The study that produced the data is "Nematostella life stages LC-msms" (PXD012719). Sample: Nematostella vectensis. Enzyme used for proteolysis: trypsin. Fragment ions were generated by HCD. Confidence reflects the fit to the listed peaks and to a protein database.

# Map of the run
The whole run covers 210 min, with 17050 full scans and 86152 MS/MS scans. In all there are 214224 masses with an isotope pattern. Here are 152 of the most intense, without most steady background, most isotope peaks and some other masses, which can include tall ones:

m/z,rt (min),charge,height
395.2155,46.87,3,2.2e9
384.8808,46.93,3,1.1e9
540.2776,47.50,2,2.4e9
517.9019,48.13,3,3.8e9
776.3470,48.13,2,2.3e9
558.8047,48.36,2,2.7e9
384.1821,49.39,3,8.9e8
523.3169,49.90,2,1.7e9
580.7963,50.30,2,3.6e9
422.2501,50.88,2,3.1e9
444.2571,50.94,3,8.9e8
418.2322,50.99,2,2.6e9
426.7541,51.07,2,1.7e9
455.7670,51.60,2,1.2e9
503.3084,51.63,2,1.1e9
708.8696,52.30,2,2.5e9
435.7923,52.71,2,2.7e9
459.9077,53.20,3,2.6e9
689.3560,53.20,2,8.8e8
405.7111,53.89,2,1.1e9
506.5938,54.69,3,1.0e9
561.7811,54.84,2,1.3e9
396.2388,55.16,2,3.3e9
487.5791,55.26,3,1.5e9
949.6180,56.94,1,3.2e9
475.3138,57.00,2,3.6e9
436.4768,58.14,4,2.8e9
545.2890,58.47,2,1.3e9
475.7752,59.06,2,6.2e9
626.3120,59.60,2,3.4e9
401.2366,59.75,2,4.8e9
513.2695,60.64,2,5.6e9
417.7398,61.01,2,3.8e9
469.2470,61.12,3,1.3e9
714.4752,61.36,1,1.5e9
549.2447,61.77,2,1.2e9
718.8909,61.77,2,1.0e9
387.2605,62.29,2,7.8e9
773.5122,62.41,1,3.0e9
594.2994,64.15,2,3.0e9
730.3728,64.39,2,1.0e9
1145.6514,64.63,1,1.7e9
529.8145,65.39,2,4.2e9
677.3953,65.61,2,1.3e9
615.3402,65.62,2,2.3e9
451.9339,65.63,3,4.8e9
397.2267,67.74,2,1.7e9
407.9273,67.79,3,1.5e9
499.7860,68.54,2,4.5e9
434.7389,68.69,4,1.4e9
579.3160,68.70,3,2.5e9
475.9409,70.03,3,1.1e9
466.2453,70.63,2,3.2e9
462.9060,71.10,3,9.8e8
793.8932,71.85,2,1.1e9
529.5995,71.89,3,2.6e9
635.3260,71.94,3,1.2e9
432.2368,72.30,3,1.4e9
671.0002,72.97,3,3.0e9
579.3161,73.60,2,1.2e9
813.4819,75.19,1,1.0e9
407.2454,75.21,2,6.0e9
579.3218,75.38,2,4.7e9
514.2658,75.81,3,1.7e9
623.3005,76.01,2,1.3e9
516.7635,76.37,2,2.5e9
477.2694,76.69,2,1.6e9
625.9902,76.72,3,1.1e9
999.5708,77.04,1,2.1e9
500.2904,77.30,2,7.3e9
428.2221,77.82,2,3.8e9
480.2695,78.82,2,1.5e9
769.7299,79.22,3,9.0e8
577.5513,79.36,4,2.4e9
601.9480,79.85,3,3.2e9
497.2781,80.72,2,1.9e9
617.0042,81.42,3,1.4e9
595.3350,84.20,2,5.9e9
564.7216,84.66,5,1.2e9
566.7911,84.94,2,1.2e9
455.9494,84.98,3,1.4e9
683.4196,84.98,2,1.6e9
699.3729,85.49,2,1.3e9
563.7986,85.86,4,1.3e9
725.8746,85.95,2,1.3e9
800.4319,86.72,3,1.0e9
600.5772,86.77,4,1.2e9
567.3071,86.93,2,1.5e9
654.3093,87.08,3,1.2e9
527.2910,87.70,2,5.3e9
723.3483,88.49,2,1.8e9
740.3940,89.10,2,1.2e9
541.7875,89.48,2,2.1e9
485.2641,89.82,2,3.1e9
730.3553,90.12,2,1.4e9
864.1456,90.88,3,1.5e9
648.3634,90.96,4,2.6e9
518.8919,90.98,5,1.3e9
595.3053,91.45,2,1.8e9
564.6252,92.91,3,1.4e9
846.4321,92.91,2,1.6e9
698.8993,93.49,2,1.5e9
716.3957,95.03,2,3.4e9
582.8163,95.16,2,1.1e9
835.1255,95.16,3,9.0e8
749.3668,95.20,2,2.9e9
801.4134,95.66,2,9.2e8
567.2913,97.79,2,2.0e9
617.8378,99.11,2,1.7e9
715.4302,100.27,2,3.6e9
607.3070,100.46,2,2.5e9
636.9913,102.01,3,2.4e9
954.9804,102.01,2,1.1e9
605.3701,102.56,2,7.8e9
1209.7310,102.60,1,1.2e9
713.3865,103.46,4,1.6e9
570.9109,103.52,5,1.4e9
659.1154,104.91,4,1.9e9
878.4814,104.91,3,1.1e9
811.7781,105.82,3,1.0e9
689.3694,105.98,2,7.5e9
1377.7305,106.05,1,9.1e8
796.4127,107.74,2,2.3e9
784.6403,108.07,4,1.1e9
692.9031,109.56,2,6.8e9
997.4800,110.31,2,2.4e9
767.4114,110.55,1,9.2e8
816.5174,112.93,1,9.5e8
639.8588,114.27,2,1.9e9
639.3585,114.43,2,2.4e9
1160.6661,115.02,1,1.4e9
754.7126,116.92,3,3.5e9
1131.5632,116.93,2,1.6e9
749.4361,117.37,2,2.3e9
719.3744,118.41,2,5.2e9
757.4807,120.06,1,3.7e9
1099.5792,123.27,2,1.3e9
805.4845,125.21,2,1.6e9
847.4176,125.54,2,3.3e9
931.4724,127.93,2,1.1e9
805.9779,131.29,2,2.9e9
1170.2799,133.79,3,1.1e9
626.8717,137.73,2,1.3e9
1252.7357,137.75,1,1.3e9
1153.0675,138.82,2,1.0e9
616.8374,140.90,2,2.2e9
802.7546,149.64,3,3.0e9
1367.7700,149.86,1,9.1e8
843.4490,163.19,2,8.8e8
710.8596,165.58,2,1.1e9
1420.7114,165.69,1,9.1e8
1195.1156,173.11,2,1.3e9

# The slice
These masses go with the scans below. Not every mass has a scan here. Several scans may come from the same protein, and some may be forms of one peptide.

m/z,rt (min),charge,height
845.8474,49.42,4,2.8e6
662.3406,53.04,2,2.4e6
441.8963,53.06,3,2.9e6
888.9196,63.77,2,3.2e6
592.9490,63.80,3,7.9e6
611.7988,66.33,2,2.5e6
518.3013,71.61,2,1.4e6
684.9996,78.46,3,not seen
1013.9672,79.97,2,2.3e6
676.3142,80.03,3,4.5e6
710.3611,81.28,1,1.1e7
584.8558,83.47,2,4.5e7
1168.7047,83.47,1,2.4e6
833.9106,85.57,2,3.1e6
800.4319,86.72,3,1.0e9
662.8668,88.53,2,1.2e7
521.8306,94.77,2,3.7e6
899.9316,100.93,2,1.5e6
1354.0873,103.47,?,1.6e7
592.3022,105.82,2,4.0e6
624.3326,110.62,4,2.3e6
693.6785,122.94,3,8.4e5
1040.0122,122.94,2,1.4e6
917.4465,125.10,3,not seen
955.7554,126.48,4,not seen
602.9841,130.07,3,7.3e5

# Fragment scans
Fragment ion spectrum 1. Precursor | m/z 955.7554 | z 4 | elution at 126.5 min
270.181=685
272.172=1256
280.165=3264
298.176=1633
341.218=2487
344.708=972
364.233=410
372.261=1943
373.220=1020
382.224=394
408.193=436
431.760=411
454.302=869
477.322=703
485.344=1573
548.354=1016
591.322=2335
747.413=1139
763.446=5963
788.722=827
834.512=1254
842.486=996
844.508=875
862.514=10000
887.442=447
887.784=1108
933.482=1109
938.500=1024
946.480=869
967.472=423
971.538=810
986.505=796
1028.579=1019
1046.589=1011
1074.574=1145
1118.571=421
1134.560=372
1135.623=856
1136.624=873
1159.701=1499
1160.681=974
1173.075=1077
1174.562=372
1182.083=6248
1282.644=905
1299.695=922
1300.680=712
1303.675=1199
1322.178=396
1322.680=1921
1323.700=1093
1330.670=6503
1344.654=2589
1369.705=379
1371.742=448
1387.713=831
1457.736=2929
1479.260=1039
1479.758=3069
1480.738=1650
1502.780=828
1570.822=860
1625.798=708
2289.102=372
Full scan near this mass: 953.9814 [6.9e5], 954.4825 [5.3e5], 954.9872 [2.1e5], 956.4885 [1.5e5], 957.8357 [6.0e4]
Assignment: HILIATGGVPSLPSIPGFEHGITSDGFFELEDLPKK with an M+1 precursor
Assignment confidence: 90%
Could also be: -
Protein: Glutathione reductase (NEMVEDRAFT_v1g164144, A7RYC0)
What each peak is: int PSL-18 = 280.165 | int PSL = 298.176 | b7-18(2+) = 344.708 | b3 = 364.233 | y3 = 372.261 | b8-18(2+) = 373.220 | b8(2+) = 382.224 | b9(2+) = 431.760 | b4 = 477.322 | y4 = 485.344 | b5 = 548.354 | b8 = 763.446 | y7 = 842.486 | b9-18 = 844.508 | b9 = 862.514 | y24(3+) = 887.442 | y24(3+) M+1 = 887.784 | y8 = 971.538 | y27(3+) = 986.505 | b11-18 = 1028.579 | b11 = 1046.589 | b12 = 1159.701 | y21-18(2+) = 1173.075 | y21(2+) = 1182.083 | y24-17(2+) = 1322.178 | y11 = 1322.680 | y24(2+) = 1330.670 | y27(2+) = 1479.260 | y27(2+) M+1 = 1479.758 | y14 = 1625.798

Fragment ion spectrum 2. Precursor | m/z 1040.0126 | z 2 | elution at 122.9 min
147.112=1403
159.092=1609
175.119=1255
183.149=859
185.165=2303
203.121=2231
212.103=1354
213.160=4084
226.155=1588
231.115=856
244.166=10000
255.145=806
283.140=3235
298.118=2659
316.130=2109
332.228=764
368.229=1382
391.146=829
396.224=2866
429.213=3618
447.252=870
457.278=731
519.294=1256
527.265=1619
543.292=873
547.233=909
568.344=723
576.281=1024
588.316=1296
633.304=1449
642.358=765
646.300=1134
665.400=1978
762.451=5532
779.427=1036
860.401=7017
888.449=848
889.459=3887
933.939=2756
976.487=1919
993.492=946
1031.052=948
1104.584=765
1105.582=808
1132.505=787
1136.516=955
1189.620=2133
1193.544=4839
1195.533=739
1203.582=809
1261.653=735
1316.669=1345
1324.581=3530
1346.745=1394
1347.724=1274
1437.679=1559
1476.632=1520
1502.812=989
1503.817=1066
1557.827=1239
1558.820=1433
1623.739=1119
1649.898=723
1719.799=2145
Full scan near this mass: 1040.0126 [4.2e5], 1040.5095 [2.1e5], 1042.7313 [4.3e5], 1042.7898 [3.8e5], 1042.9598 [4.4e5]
Assignment: LVFPGGALMGC(cam)SPGFMNVPK
Assignment confidence: 99%
Could also be: -
Protein: Electron transfer flavoprotein-ubiquinone oxidoreductase (NEMVEDRAFT_v1g228390, A7RNA5)
What each peak is: y1 = 147.112 | a2 = 185.165 | int PGG = 212.103 | b2 = 213.160 | y2-18 = 226.155 | y2 = 244.166 | int PGGA = 283.140 | a3 = 332.228 | int PGGAL = 396.224 | b4 = 457.278 | int PGGALM = 527.265 | int PGFMN = 547.233 | y5 = 588.316 | b7 = 642.358 | int PGFMNV = 646.300 | y17(2+) = 860.401 | y8 = 889.459 | y18(2+) = 933.939 | y9 = 976.487 | y10 = 1136.516 | y11 = 1193.544 | y12 = 1324.581 | y13 = 1437.679 | y17 = 1719.799

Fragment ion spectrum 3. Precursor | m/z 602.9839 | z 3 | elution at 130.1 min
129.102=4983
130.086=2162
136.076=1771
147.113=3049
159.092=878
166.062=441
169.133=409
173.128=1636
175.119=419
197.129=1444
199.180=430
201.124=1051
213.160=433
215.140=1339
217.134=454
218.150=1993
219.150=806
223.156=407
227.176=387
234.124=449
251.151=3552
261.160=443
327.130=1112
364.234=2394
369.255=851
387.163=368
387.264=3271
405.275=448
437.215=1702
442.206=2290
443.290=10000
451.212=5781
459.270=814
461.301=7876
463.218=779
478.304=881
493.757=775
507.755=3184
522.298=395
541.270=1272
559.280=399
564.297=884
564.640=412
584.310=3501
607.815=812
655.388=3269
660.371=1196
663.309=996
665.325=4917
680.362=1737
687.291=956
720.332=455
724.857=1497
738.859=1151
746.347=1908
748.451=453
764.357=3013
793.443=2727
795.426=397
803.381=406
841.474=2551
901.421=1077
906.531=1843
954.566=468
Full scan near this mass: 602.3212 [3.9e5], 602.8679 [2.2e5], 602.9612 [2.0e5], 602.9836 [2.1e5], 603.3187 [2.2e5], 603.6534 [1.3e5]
Assignment: DRDYLTHLISDFLAK
Assignment confidence: 99%
Could also be: -
Protein: TBC1 domain family member 8B (NEMVEDRAFT_v1g176889, A7REP1)
What each peak is: y1-18 = 129.102 | y1-17 = 130.086 | imm(Y) = 136.076 | y1 = 147.113 | y2-17 = 201.124 | y2 = 218.150 | int HLI = 364.234 | b3 = 387.163 | b7-18(2+) = 442.206 | b7(2+) = 451.212 | int ISDF = 463.218 | y4 = 478.304 | b8(2+) = 507.755 | y9(2+) = 522.298 | b9(2+) = 564.297 | y14(3+) = 564.640 | b10(2+) = 607.815 | b5 = 663.309 | b11(2+) = 665.325 | y6 = 680.362 | b12(2+) = 738.859 | b6-18 = 746.347 | b6 = 764.357 | y7 = 793.443 | b7 = 901.421 | y8 = 906.531

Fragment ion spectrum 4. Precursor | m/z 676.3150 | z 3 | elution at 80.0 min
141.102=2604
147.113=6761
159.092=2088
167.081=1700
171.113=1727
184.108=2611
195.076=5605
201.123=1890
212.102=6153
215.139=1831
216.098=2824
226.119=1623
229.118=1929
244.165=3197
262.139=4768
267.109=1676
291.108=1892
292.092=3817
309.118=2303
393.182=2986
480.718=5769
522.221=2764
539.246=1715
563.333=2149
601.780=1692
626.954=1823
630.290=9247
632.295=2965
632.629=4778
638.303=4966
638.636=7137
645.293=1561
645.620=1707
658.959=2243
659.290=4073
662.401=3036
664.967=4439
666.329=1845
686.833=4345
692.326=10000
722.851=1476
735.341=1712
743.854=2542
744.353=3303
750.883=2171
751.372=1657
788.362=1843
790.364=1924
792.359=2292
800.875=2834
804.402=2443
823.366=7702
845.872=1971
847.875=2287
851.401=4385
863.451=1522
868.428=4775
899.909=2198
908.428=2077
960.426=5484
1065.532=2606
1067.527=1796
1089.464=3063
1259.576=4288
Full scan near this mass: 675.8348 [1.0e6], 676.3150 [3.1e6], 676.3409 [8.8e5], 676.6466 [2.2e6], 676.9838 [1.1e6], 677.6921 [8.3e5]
Assignment: NPNTNNLGLEHMGIEMDK
Assignment confidence: 99%
Could also be: -
Protein: Glutathione reductase (NEMVEDRAFT_v1g164144, A7RYC0)
What each peak is: y1 = 147.113 | int LG = 171.113 | a2 = 184.108 | b2-17 = 195.076 | b2 = 212.102 | int NT = 216.098 | y2 = 262.139 | int EH = 267.109 | b3-17 = 309.118 | y3 = 393.182 | y8(2+) = 480.718 | y4 = 522.221 | y10(2+) = 601.780 | y11(2+) = 630.290 | y17(3+) = 638.303 | y17(3+) M+1 = 638.636 | y12(2+) = 686.833 | y6 = 692.326 | y13-17(2+) = 735.341 | y13(2+) = 743.854 | b14-18(2+) = 744.353 | y14-17(2+) = 792.359 | y14(2+) = 800.875 | y7 = 823.366 | y15(2+) = 851.401 | y16-17(2+) = 899.909 | y16(2+) = 908.428 | y8 = 960.426 | y9 = 1089.464 | y11 = 1259.576

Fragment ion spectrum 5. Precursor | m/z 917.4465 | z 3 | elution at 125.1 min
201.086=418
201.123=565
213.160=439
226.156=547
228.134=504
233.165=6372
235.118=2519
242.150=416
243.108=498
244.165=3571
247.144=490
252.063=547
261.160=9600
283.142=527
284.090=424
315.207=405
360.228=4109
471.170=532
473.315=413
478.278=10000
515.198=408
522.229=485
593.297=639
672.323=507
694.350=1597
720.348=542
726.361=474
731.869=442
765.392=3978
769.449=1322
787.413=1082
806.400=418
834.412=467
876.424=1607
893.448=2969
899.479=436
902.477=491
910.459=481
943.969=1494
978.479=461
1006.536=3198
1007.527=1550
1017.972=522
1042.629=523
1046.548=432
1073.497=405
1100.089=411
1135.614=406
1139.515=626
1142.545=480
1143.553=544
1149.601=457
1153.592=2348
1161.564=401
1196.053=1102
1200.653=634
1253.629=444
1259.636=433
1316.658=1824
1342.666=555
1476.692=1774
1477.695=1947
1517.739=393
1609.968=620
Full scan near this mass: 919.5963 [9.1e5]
Assignment: not identified

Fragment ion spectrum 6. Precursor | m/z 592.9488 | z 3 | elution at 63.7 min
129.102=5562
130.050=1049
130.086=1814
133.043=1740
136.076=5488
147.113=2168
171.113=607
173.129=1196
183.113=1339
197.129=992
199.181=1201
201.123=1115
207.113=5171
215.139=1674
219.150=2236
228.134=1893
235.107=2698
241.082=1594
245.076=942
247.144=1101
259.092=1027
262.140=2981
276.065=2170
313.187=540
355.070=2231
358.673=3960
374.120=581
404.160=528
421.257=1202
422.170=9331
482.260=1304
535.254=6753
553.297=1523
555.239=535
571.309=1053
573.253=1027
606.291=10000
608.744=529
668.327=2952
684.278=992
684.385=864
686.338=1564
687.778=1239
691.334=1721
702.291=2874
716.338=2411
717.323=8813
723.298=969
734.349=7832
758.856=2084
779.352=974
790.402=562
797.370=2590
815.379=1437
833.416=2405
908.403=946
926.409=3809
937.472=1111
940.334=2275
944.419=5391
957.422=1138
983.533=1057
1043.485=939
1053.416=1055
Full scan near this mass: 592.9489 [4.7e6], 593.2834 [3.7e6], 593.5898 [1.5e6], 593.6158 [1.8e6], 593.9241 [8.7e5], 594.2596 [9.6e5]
Assignment: ELKEADEEVQAIC(cam)DK
Assignment confidence: 99%
Could also be: -
Protein: Cystatin domain-containing protein (NEMVEDRAFT_v1g187943, A7SBS4)
What each peak is: y1-18 = 129.102 | y1-17 = 130.086 | imm(C(cam)) = 133.043 | y1 = 147.113 | a2 = 215.139 | int VQ = 228.134 | int EE-18 = 241.082 | int DE = 245.076 | int EE = 259.092 | y2 = 262.140 | int C(cam)D = 276.065 | int QAI = 313.187 | y6-18(2+) = 358.673 | int DEE = 374.120 | y3-18 = 404.160 | y3 = 422.170 | b4-18 = 482.260 | y4 = 535.254 | b5-18 = 553.297 | b5 = 571.309 | y5 = 606.291 | b6-18 = 668.327 | b6 = 686.338 | y6-18 = 716.338 | y6-17 = 717.323 | y6 = 734.349 | y13-18(2+) = 758.856 | b7-18 = 797.370 | b7 = 815.379 | y7 = 833.416 | b8-18 = 926.409 | b8 = 944.419 | b9 = 1043.485

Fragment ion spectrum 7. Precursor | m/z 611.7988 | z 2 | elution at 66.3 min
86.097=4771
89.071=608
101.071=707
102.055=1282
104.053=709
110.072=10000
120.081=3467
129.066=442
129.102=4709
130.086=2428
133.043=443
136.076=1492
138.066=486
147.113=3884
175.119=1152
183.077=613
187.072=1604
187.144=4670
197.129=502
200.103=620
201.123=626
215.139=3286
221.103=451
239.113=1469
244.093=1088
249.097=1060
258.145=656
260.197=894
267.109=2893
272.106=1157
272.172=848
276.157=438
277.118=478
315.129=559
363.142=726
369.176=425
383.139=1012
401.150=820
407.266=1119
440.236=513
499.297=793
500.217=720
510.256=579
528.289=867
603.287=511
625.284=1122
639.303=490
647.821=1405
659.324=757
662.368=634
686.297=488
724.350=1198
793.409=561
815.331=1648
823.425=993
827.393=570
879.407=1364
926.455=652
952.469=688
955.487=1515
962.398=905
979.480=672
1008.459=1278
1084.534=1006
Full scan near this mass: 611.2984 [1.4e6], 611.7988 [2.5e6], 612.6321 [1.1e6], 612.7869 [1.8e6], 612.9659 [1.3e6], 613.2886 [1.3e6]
Assignment: TLEGYC(cam)GGIPR
Assignment confidence: 99%
Could also be: -
Protein: CTHRC1 C-terminal domain-containing protein (NEMVEDRAFT_v1g121086, A7SJZ6)
What each peak is: imm(L/I) = 86.097 | imm(E) = 102.055 | imm(C(cam)) = 133.043 | imm(Y) = 136.076 | y1 = 175.119 | a2 = 187.144 | b2-18 = 197.129 | b2 = 215.139 | y2 = 272.172 | y5 = 499.297 | prec-17(2+) = 603.287 | y6 = 659.324 | y8 = 879.407 | y9 = 1008.459

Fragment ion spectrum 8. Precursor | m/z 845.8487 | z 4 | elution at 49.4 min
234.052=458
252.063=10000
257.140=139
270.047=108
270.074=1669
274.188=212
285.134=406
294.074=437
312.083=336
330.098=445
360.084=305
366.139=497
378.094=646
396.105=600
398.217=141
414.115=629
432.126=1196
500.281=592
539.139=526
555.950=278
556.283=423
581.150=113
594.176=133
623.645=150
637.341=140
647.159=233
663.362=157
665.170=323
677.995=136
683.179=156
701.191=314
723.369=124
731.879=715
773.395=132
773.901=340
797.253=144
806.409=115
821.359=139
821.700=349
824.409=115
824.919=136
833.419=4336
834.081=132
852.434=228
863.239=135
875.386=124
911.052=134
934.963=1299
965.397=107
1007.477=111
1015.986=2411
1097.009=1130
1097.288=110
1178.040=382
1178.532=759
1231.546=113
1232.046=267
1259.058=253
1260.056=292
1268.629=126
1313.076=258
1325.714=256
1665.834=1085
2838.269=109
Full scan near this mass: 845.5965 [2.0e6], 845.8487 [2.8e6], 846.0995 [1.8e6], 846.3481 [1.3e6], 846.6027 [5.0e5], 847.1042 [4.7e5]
Assignment: no peptide assigned

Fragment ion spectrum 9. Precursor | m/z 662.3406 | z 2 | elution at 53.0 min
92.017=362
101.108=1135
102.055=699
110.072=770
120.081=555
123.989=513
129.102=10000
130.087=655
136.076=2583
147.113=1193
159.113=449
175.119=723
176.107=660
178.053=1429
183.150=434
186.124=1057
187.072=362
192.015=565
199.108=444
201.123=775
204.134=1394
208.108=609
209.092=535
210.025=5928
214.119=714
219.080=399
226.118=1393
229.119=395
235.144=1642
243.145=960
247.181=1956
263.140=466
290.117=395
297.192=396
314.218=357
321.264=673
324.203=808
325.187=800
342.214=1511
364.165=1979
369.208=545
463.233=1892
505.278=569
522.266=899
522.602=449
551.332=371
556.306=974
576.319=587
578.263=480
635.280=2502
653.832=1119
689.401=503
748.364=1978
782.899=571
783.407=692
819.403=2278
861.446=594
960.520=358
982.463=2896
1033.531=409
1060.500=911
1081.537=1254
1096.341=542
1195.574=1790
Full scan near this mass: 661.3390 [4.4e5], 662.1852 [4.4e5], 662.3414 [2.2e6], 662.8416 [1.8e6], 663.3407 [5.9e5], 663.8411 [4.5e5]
Assignment: KNVYALGDVC(cam)GK
Assignment confidence: 99%
Could also be: -
Protein: Glutathione reductase (NEMVEDRAFT_v1g164144, A7RYC0)
What each peak is: a1 = 101.108 | y1-18 = 129.102 | y1-17 = 130.087 | imm(Y) = 136.076 | y1 = 147.113 | y2-18 = 186.124 | y2 = 204.134 | int NV = 214.119 | b2-17 = 226.118 | int VY-28 = 235.144 | b2 = 243.145 | int VY = 263.140 | a3 = 314.218 | b3-18 = 324.203 | b3-17 = 325.187 | b3 = 342.214 | y3 = 364.165 | y4 = 463.233 | b4 = 505.278 | b5 = 576.319 | y5 = 578.263 | y6 = 635.280 | prec-17(2+) = 653.832 | b6 = 689.401 | y7 = 748.364 | y8 = 819.403 | b8 = 861.446 | b9 = 960.520 | y9 = 982.463 | y10 = 1081.537 | y11 = 1195.574

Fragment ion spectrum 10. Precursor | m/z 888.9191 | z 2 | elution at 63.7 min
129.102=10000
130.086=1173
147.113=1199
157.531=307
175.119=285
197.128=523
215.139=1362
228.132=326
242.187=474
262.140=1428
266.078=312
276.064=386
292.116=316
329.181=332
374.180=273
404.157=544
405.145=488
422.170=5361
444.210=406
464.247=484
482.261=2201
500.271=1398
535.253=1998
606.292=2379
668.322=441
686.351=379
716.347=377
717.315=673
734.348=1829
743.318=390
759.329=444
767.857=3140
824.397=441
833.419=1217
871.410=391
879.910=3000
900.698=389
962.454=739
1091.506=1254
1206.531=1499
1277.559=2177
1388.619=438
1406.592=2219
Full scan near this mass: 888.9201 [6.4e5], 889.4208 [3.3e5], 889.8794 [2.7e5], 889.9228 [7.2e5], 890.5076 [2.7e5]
The same neutral mass as scan 6, in a different charge state and at about the same time. Recurring here: that scan's y1, y2, y3, y4, y5, y6 and y7.
Assignment: ELKEADEEVQAIC(cam)DK
Assignment confidence: 99%
Could also be: -
Protein: Cystatin domain-containing protein (NEMVEDRAFT_v1g187943, A7SBS4)
What each peak is: y1-18 = 129.102 | y1-17 = 130.086 | y1 = 147.113 | a2 = 215.139 | int VQ = 228.132 | int LK = 242.187 | y2 = 262.140 | int C(cam)D = 276.064 | int KEA = 329.181 | y3-18 = 404.157 | y3-17 = 405.145 | y3 = 422.170 | int KEAD = 444.210 | b4-18 = 482.261 | b4 = 500.271 | y4 = 535.253 | y5 = 606.292 | b6-18 = 668.322 | y6-18 = 716.347 | y6-17 = 717.315 | y6 = 734.348 | y13(2+) = 767.857 | y14(2+) = 824.397 | y7 = 833.419 | prec-18(2+) = 879.910 | y8 = 962.454 | y9 = 1091.506 | y10 = 1206.531 | y11 = 1277.559 | y12 = 1406.592

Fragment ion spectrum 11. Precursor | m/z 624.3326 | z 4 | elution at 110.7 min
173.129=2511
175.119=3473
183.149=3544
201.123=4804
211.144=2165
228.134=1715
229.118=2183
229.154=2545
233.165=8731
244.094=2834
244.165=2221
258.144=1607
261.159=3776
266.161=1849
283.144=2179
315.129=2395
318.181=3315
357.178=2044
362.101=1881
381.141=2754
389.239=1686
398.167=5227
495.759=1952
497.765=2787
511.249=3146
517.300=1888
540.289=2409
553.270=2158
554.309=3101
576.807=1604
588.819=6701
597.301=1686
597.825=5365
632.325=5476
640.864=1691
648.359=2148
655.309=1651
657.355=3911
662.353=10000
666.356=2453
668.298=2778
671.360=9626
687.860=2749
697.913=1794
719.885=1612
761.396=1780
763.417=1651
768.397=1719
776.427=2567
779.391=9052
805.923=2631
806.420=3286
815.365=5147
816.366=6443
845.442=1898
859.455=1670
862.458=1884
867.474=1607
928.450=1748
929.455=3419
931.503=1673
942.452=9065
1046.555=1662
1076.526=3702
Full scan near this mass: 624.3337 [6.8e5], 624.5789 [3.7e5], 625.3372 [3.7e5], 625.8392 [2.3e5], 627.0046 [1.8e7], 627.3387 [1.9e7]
Assignment: HKVPFTHFLSFPLYFDQLEK with an M+1 precursor
Assignment confidence: 99%
Could also be: -
Protein: K Homology domain-containing protein (NEMVEDRAFT_v1g142990, A7T2D7)
What each peak is: y2-18 = 258.144 | b2 = 266.161 | int DQL = 357.178 | y3 = 389.239 | b8(2+) = 497.765 | y4 = 517.300 | b9(2+) = 554.309 | y9(2+) = 576.807 | b10-18(2+) = 588.819 | b10(2+) = 597.825 | y5 = 632.325 | b11-18(2+) = 662.353 | b11(2+) = 671.360 | b12(2+) = 719.885 | b13(2+) = 776.427 | y6 = 779.391 | b15(2+) = 931.503 | y7 = 942.452

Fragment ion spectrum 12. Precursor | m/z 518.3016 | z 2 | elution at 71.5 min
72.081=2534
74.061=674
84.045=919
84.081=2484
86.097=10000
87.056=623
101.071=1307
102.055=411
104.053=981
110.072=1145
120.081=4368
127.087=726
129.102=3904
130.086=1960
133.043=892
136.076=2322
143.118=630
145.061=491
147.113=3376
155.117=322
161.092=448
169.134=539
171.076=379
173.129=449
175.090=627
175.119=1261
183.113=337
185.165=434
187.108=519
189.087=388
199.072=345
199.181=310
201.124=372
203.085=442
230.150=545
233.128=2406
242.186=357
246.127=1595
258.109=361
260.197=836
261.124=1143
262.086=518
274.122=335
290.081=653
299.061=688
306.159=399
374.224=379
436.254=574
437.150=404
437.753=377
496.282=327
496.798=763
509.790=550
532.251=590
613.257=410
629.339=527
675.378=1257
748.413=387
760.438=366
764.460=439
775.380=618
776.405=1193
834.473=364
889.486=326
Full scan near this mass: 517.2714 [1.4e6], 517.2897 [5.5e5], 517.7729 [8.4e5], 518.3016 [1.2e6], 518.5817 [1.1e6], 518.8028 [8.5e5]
Assignment: KIHSYFIK
Assignment confidence: 30%
Could also be: -
Protein: Uncharacterized protein (NEMVEDRAFT_v1g243483, A7S808), if the peptide is right
What each peak is: imm(K-17) = 84.081 | imm(L/I) = 86.097 | imm(H) = 110.072 | imm(F) = 120.081 | y1-18 = 129.102 | y1-17 = 130.086 | imm(Y) = 136.076 | y1 = 147.113 | b2 = 242.186 | y2 = 260.197 | prec-17(2+) = 509.790 | b5 = 629.339 | a6 = 748.413 | b6 = 776.405 | b7 = 889.486

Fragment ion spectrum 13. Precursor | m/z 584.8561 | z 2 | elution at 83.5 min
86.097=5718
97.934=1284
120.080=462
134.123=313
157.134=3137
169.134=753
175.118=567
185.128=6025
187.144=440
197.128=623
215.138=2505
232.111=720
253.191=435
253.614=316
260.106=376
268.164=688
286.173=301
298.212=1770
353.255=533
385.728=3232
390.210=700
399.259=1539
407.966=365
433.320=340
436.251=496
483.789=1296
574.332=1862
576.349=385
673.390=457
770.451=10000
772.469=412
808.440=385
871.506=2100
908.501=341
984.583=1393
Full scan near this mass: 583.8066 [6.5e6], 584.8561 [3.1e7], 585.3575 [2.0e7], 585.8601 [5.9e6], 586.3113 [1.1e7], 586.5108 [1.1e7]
Assignment: ALLTPVAISAGR
Assignment confidence: 99%
Could also be: -
Protein: Glutathione reductase (NEMVEDRAFT_v1g164144, A7RYC0)
What each peak is: imm(L/I) = 86.097 | a2 = 157.134 | int PV-28 = 169.134 | y1 = 175.118 | b2 = 185.128 | int LT-28 = 187.144 | int PV = 197.128 | int LT = 215.138 | int PVA = 268.164 | b3 = 298.212 | y8(2+) = 385.728 | y4 = 390.210 | b4 = 399.259 | y9(2+) = 436.251 | y10-18(2+) = 483.789 | y6 = 574.332 | prec-17(2+) = 576.349 | y7 = 673.390 | y8 = 770.451 | y9 = 871.506 | y10 = 984.583

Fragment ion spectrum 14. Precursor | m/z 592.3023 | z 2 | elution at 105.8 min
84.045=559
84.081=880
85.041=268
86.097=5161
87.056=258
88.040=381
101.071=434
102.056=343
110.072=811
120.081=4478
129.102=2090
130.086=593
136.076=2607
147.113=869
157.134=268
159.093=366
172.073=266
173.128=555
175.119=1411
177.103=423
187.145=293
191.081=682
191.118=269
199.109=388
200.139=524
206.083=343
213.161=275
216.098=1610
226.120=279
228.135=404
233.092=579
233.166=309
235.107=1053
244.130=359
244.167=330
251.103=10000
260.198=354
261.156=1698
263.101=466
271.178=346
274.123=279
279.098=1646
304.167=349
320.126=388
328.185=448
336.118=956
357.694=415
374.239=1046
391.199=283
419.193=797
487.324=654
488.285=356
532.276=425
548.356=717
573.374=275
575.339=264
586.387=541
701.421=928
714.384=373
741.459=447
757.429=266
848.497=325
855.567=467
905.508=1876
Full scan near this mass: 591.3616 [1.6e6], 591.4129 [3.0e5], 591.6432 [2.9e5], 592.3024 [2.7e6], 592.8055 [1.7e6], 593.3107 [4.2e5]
Assignment: DYGFDVILNK
Assignment confidence: 99%
Could also be: -
Protein: Glutathione reductase (NEMVEDRAFT_v1g164144, A7RYC0)
What each peak is: imm(K-17) = 84.081 | imm(L/I) = 86.097 | imm(N) = 87.056 | a1 = 88.040 | imm(F) = 120.081 | y1-18 = 129.102 | y1-17 = 130.086 | imm(Y) = 136.076 | y1 = 147.113 | int LN-28 = 200.139 | int VI = 213.161 | int LN = 228.135 | int FD-28 = 235.107 | y2-17 = 244.130 | a2 = 251.103 | y2 = 261.156 | int FD = 263.101 | b2 = 279.098 | int GFD = 320.126 | int DVI = 328.185 | b3 = 336.118 | y3 = 374.239 | int GFDV = 419.193 | y4 = 487.324 | y5 = 586.387 | y6 = 701.421 | y8 = 905.508

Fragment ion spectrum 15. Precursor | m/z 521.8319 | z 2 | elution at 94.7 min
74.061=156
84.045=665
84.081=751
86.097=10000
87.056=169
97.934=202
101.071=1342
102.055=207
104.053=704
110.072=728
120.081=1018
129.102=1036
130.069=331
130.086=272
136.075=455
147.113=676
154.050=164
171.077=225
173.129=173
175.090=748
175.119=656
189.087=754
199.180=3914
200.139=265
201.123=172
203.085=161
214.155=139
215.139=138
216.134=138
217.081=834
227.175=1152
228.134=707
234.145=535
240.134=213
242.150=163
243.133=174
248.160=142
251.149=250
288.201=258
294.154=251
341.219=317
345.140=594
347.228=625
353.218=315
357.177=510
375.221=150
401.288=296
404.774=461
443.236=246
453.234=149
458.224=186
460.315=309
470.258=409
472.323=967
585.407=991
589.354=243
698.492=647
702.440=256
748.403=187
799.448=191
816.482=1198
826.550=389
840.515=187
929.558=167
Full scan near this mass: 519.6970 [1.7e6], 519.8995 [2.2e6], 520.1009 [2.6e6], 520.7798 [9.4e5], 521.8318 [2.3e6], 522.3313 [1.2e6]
Assignment: IINLEILSK
Assignment confidence: 90%
Could also be: -
Protein: Pre-mRNA-splicing factor SPF27 (NEMVEDRAFT_v1g168072, A7S9N3)
What each peak is: imm(E-18) = 84.045 | imm(K-17) = 84.081 | imm(L/I) = 86.097 | imm(N) = 87.056 | imm(E) = 102.055 | y1-18 = 129.102 | y1-17 = 130.086 | y1 = 147.113 | int LS-28 = 173.129 | a2 = 199.180 | int IN-28 = 200.139 | int LS = 201.123 | int LE-28 = 215.139 | y2-18 = 216.134 | b2 = 227.175 | int IN = 228.134 | y2 = 234.145 | int LE = 243.133 | b3 = 341.219 | y3 = 347.228 | int NLE = 357.177 | y4 = 460.315 | int INLE = 470.258 | y5 = 589.354 | y6 = 702.440 | y7-17 = 799.448 | y7 = 816.482 | y8 = 929.558

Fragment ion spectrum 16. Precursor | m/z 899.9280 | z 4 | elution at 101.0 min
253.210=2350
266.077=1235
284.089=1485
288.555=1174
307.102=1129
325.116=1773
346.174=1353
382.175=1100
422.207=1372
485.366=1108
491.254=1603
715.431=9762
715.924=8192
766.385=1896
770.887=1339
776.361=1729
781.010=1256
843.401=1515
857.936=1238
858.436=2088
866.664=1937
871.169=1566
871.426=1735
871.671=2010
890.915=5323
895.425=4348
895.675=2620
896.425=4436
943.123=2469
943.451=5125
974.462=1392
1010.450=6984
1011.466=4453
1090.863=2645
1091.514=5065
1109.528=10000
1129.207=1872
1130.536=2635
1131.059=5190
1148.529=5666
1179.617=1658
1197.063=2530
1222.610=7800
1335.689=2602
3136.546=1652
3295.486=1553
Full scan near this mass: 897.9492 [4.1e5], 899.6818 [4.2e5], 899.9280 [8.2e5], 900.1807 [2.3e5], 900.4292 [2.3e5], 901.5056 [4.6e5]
Assignment: NPNTN(deam)NLGLEHMGIEMDKGGHIIVDEFQNTTR with an M+1 precursor
Assignment confidence: 25%
Could also be: NPN(deam)TNNLGLEHMGIEMDKGGHIIVDEFQNTTR with an M+1 precursor (confidence 25%); NPNTNN(deam)LGLEHMGIEMDKGGHIIVDEFQNTTR with an M+1 precursor (confidence 20%); N(deam)PNTNNLGLEHMGIEMDKGGHIIVDEFQNTTR with an M+1 precursor (confidence 15%)
Protein: Glutathione reductase (NEMVEDRAFT_v1g164144, A7RYC0)
What each peak is under the best match: y4 = 491.254 | y6 = 766.385 | y22(3+) = 843.401 | y15(2+) = 857.936 | y15(2+) M+1 = 858.436 | y31(4+) = 871.169 | y31(4+) M+1 = 871.426 | y31(4+) M+2 = 871.671 | y7 = 895.425 | y7 M+1 = 896.425 | y25(3+) = 943.123 | y25(3+) M+1 = 943.451 | y8 = 1010.450 | y29(3+) = 1090.863 | y9-18 = 1091.514 | y9 = 1109.528 | y20(2+) = 1130.536 | y10 = 1222.610 | y11 = 1335.689

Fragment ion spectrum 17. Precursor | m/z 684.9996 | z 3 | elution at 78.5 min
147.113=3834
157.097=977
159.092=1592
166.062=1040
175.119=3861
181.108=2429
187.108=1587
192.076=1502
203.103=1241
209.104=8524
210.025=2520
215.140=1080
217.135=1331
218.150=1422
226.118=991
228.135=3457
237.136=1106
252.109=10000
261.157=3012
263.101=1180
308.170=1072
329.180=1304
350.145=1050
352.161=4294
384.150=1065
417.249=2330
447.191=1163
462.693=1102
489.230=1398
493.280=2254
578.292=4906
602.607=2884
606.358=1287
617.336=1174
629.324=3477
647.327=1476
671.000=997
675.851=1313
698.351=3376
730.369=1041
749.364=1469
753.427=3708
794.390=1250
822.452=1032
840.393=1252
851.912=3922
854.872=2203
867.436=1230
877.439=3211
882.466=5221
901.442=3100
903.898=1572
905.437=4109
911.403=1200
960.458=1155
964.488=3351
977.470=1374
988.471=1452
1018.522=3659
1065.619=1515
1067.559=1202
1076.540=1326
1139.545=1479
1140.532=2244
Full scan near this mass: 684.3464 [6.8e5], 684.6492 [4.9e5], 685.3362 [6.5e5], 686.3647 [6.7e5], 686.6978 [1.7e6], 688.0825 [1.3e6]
Assignment: (carb)-AHVDFVAGHAQFTPDGNVK
Assignment confidence: 50%
Could also be: -
Protein: Glutathione reductase (NEMVEDRAFT_v1g164144, A7RYC0), if the peptide is right
What each peak is: y1 = 147.113 | int VAG = 228.135 | b2 = 252.109 | int HVD = 352.161 | int PDGN = 384.150 | y4 = 417.249 | b9(2+) = 489.230 | y6 = 629.324 | y7 = 730.369 | y15(2+) = 794.390 | b8 = 840.393 | y16(2+) = 851.912 | y8 = 877.439 | y17(2+) = 901.442 | b9 = 977.470 | y9-17 = 988.471 | y10 = 1076.540

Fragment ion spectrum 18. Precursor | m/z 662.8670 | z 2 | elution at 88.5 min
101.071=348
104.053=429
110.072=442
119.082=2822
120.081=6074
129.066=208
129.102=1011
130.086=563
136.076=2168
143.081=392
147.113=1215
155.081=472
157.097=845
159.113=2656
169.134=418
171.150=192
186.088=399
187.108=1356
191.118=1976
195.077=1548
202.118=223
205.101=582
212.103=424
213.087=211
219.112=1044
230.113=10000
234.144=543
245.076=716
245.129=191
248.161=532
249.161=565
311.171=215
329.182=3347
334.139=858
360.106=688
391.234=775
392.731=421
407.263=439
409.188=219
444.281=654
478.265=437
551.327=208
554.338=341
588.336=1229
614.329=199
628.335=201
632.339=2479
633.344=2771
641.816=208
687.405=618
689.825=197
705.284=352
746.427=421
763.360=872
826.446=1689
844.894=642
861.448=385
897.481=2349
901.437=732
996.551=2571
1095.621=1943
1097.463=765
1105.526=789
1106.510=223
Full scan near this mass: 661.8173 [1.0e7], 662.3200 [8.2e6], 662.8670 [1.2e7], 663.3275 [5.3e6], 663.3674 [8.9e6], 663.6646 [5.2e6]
Assignment: TQVVAGTNFFIK
Assignment confidence: 99%
Could also be: -
Protein: Cystatin domain-containing protein (NEMVEDRAFT_v1g187943, A7SBS4)
What each peak is: imm(Q) = 101.071 | imm(F) = 120.081 | int AG = 129.066 | y1-18 = 129.102 | y1-17 = 130.086 | y1 = 147.113 | a2 = 202.118 | b2-18 = 212.103 | b2-17 = 213.087 | b2 = 230.113 | b3-18 = 311.171 | b3 = 329.182 | y3 = 407.263 | int NFF = 409.188 | y4 = 554.338 | y7 = 826.446 | y8 = 897.481 | b9-17 = 901.437 | y9 = 996.551 | y10 = 1095.621

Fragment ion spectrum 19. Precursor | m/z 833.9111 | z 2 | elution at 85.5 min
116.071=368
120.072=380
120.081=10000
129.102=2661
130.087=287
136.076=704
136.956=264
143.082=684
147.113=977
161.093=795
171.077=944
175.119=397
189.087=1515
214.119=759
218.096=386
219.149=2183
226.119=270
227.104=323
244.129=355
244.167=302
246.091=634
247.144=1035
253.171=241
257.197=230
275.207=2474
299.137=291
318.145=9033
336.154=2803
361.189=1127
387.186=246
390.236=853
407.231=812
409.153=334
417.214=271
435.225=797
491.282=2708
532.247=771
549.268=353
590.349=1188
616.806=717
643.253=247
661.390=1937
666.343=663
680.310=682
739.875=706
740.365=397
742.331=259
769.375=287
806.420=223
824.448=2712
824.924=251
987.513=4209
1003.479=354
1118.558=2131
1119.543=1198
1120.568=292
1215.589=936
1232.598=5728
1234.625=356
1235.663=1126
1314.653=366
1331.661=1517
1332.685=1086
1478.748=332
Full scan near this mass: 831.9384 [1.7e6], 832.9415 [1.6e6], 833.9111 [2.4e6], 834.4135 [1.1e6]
Assignment: STFVNMYYAVTDKK
Assignment confidence: 99%
Could also be: -
Protein: Glutathione reductase (NEMVEDRAFT_v1g164144, A7RYC0)
What each peak is: imm(F) = 120.081 | y1-18 = 129.102 | y1-17 = 130.087 | imm(Y) = 136.076 | y1 = 147.113 | a2 = 161.093 | b2-18 = 171.077 | b2 = 189.087 | int VN = 214.119 | int NM-28 = 218.096 | int FV-28 = 219.149 | int DK = 244.129 | int NM = 246.091 | int FV = 247.144 | y2-18 = 257.197 | y2 = 275.207 | b3-18 = 318.145 | b3 = 336.154 | int FVN = 361.189 | int AVTD = 387.186 | y3 = 390.236 | a4 = 407.231 | int NMY = 409.153 | b4-18 = 417.214 | b4 = 435.225 | y4 = 491.282 | b5-17 = 532.247 | b5 = 549.268 | y5 = 590.349 | y10(2+) = 616.806 | y6 = 661.390 | y11(2+) = 666.343 | b6 = 680.310 | y12(2+) = 739.875 | y7 = 824.448 | y8 = 987.513 | y9 = 1118.558 | y10-17 = 1215.589 | y10 = 1232.598 | y11-17 = 1314.653 | y11 = 1331.661 | y12 = 1478.748

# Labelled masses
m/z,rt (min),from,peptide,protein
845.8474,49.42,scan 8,unassigned,-
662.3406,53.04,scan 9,KNVYALGDVC(cam)GK,Glutathione reductase (A7RYC0)
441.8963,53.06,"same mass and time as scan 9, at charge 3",KNVYALGDVC(cam)GK,Glutathione reductase (A7RYC0)
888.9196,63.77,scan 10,ELKEADEEVQAIC(cam)DK,Cystatin domain-containing protein (A7SBS4)
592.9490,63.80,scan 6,ELKEADEEVQAIC(cam)DK,Cystatin domain-containing protein (A7SBS4)
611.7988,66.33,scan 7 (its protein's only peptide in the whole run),TLEGYC(cam)GGIPR,CTHRC1 C-terminal domain-containing protein (A7SJZ6) (rests on one peptide)
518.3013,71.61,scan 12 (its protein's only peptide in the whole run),KIHSYFIK (only a guess),"Uncharacterized protein (A7S808), if the peptide is right (rests on one peptide)"
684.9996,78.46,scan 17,(carb)-AHVDFVAGHAQFTPDGNVK (only a guess),"Glutathione reductase (A7RYC0), if the peptide is right"
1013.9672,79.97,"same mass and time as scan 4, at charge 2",NPNTNNLGLEHMGIEMDK,Glutathione reductase (A7RYC0)
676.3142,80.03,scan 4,NPNTNNLGLEHMGIEMDK,Glutathione reductase (A7RYC0)
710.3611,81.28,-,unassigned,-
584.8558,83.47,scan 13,ALLTPVAISAGR,Glutathione reductase (A7RYC0)
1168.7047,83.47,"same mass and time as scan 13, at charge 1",ALLTPVAISAGR,Glutathione reductase (A7RYC0)
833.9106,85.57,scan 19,STFVNMYYAVTDKK,Glutathione reductase (A7RYC0)
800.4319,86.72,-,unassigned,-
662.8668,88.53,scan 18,TQVVAGTNFFIK,Cystatin domain-containing protein (A7SBS4)
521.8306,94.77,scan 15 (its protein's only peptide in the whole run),IINLEILSK,Pre-mRNA-splicing factor SPF27 (A7S9N3) (rests on one peptide)
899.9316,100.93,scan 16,NPNTN(deam)NLGLEHMGIEMDKGGHIIVDEFQNTTR with an M+1 precursor (uncertain),Glutathione reductase (A7RYC0)
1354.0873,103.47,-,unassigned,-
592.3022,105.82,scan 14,DYGFDVILNK,Glutathione reductase (A7RYC0)
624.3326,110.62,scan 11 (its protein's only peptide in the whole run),HKVPFTHFLSFPLYFDQLEK with an M+1 precursor,K Homology domain-containing protein (A7T2D7) (rests on one peptide)
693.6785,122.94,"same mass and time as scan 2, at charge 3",LVFPGGALMGC(cam)SPGFMNVPK,Electron transfer flavoprotein-ubiquinone oxidoreductase (A7RNA5)
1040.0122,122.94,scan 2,LVFPGGALMGC(cam)SPGFMNVPK,Electron transfer flavoprotein-ubiquinone oxidoreductase (A7RNA5)
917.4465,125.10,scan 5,unassigned,-
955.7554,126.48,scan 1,HILIATGGVPSLPSIPGFEHGITSDGFFELEDLPKK with an M+1 precursor,Glutathione reductase (A7RYC0)
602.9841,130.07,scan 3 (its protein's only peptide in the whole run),DRDYLTHLISDFLAK,TBC1 domain family member 8B (A7REP1) (rests on one peptide)

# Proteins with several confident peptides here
- Scans 1, 4, 9, 13, 14, 16 and 19: 7 peptides of Glutathione reductase (NEMVEDRAFT_v1g164144, A7RYC0). These scans cover residues 70-79, 135-170, 271-326 and 380-393 of its 457 residues. Scan 17 may belong here too.
- Scans 6, 10 and 18: 2 peptides of Cystatin domain-containing protein (NEMVEDRAFT_v1g187943, A7SBS4). These scans cover residues 10-24 and 47-58 of its 104 residues.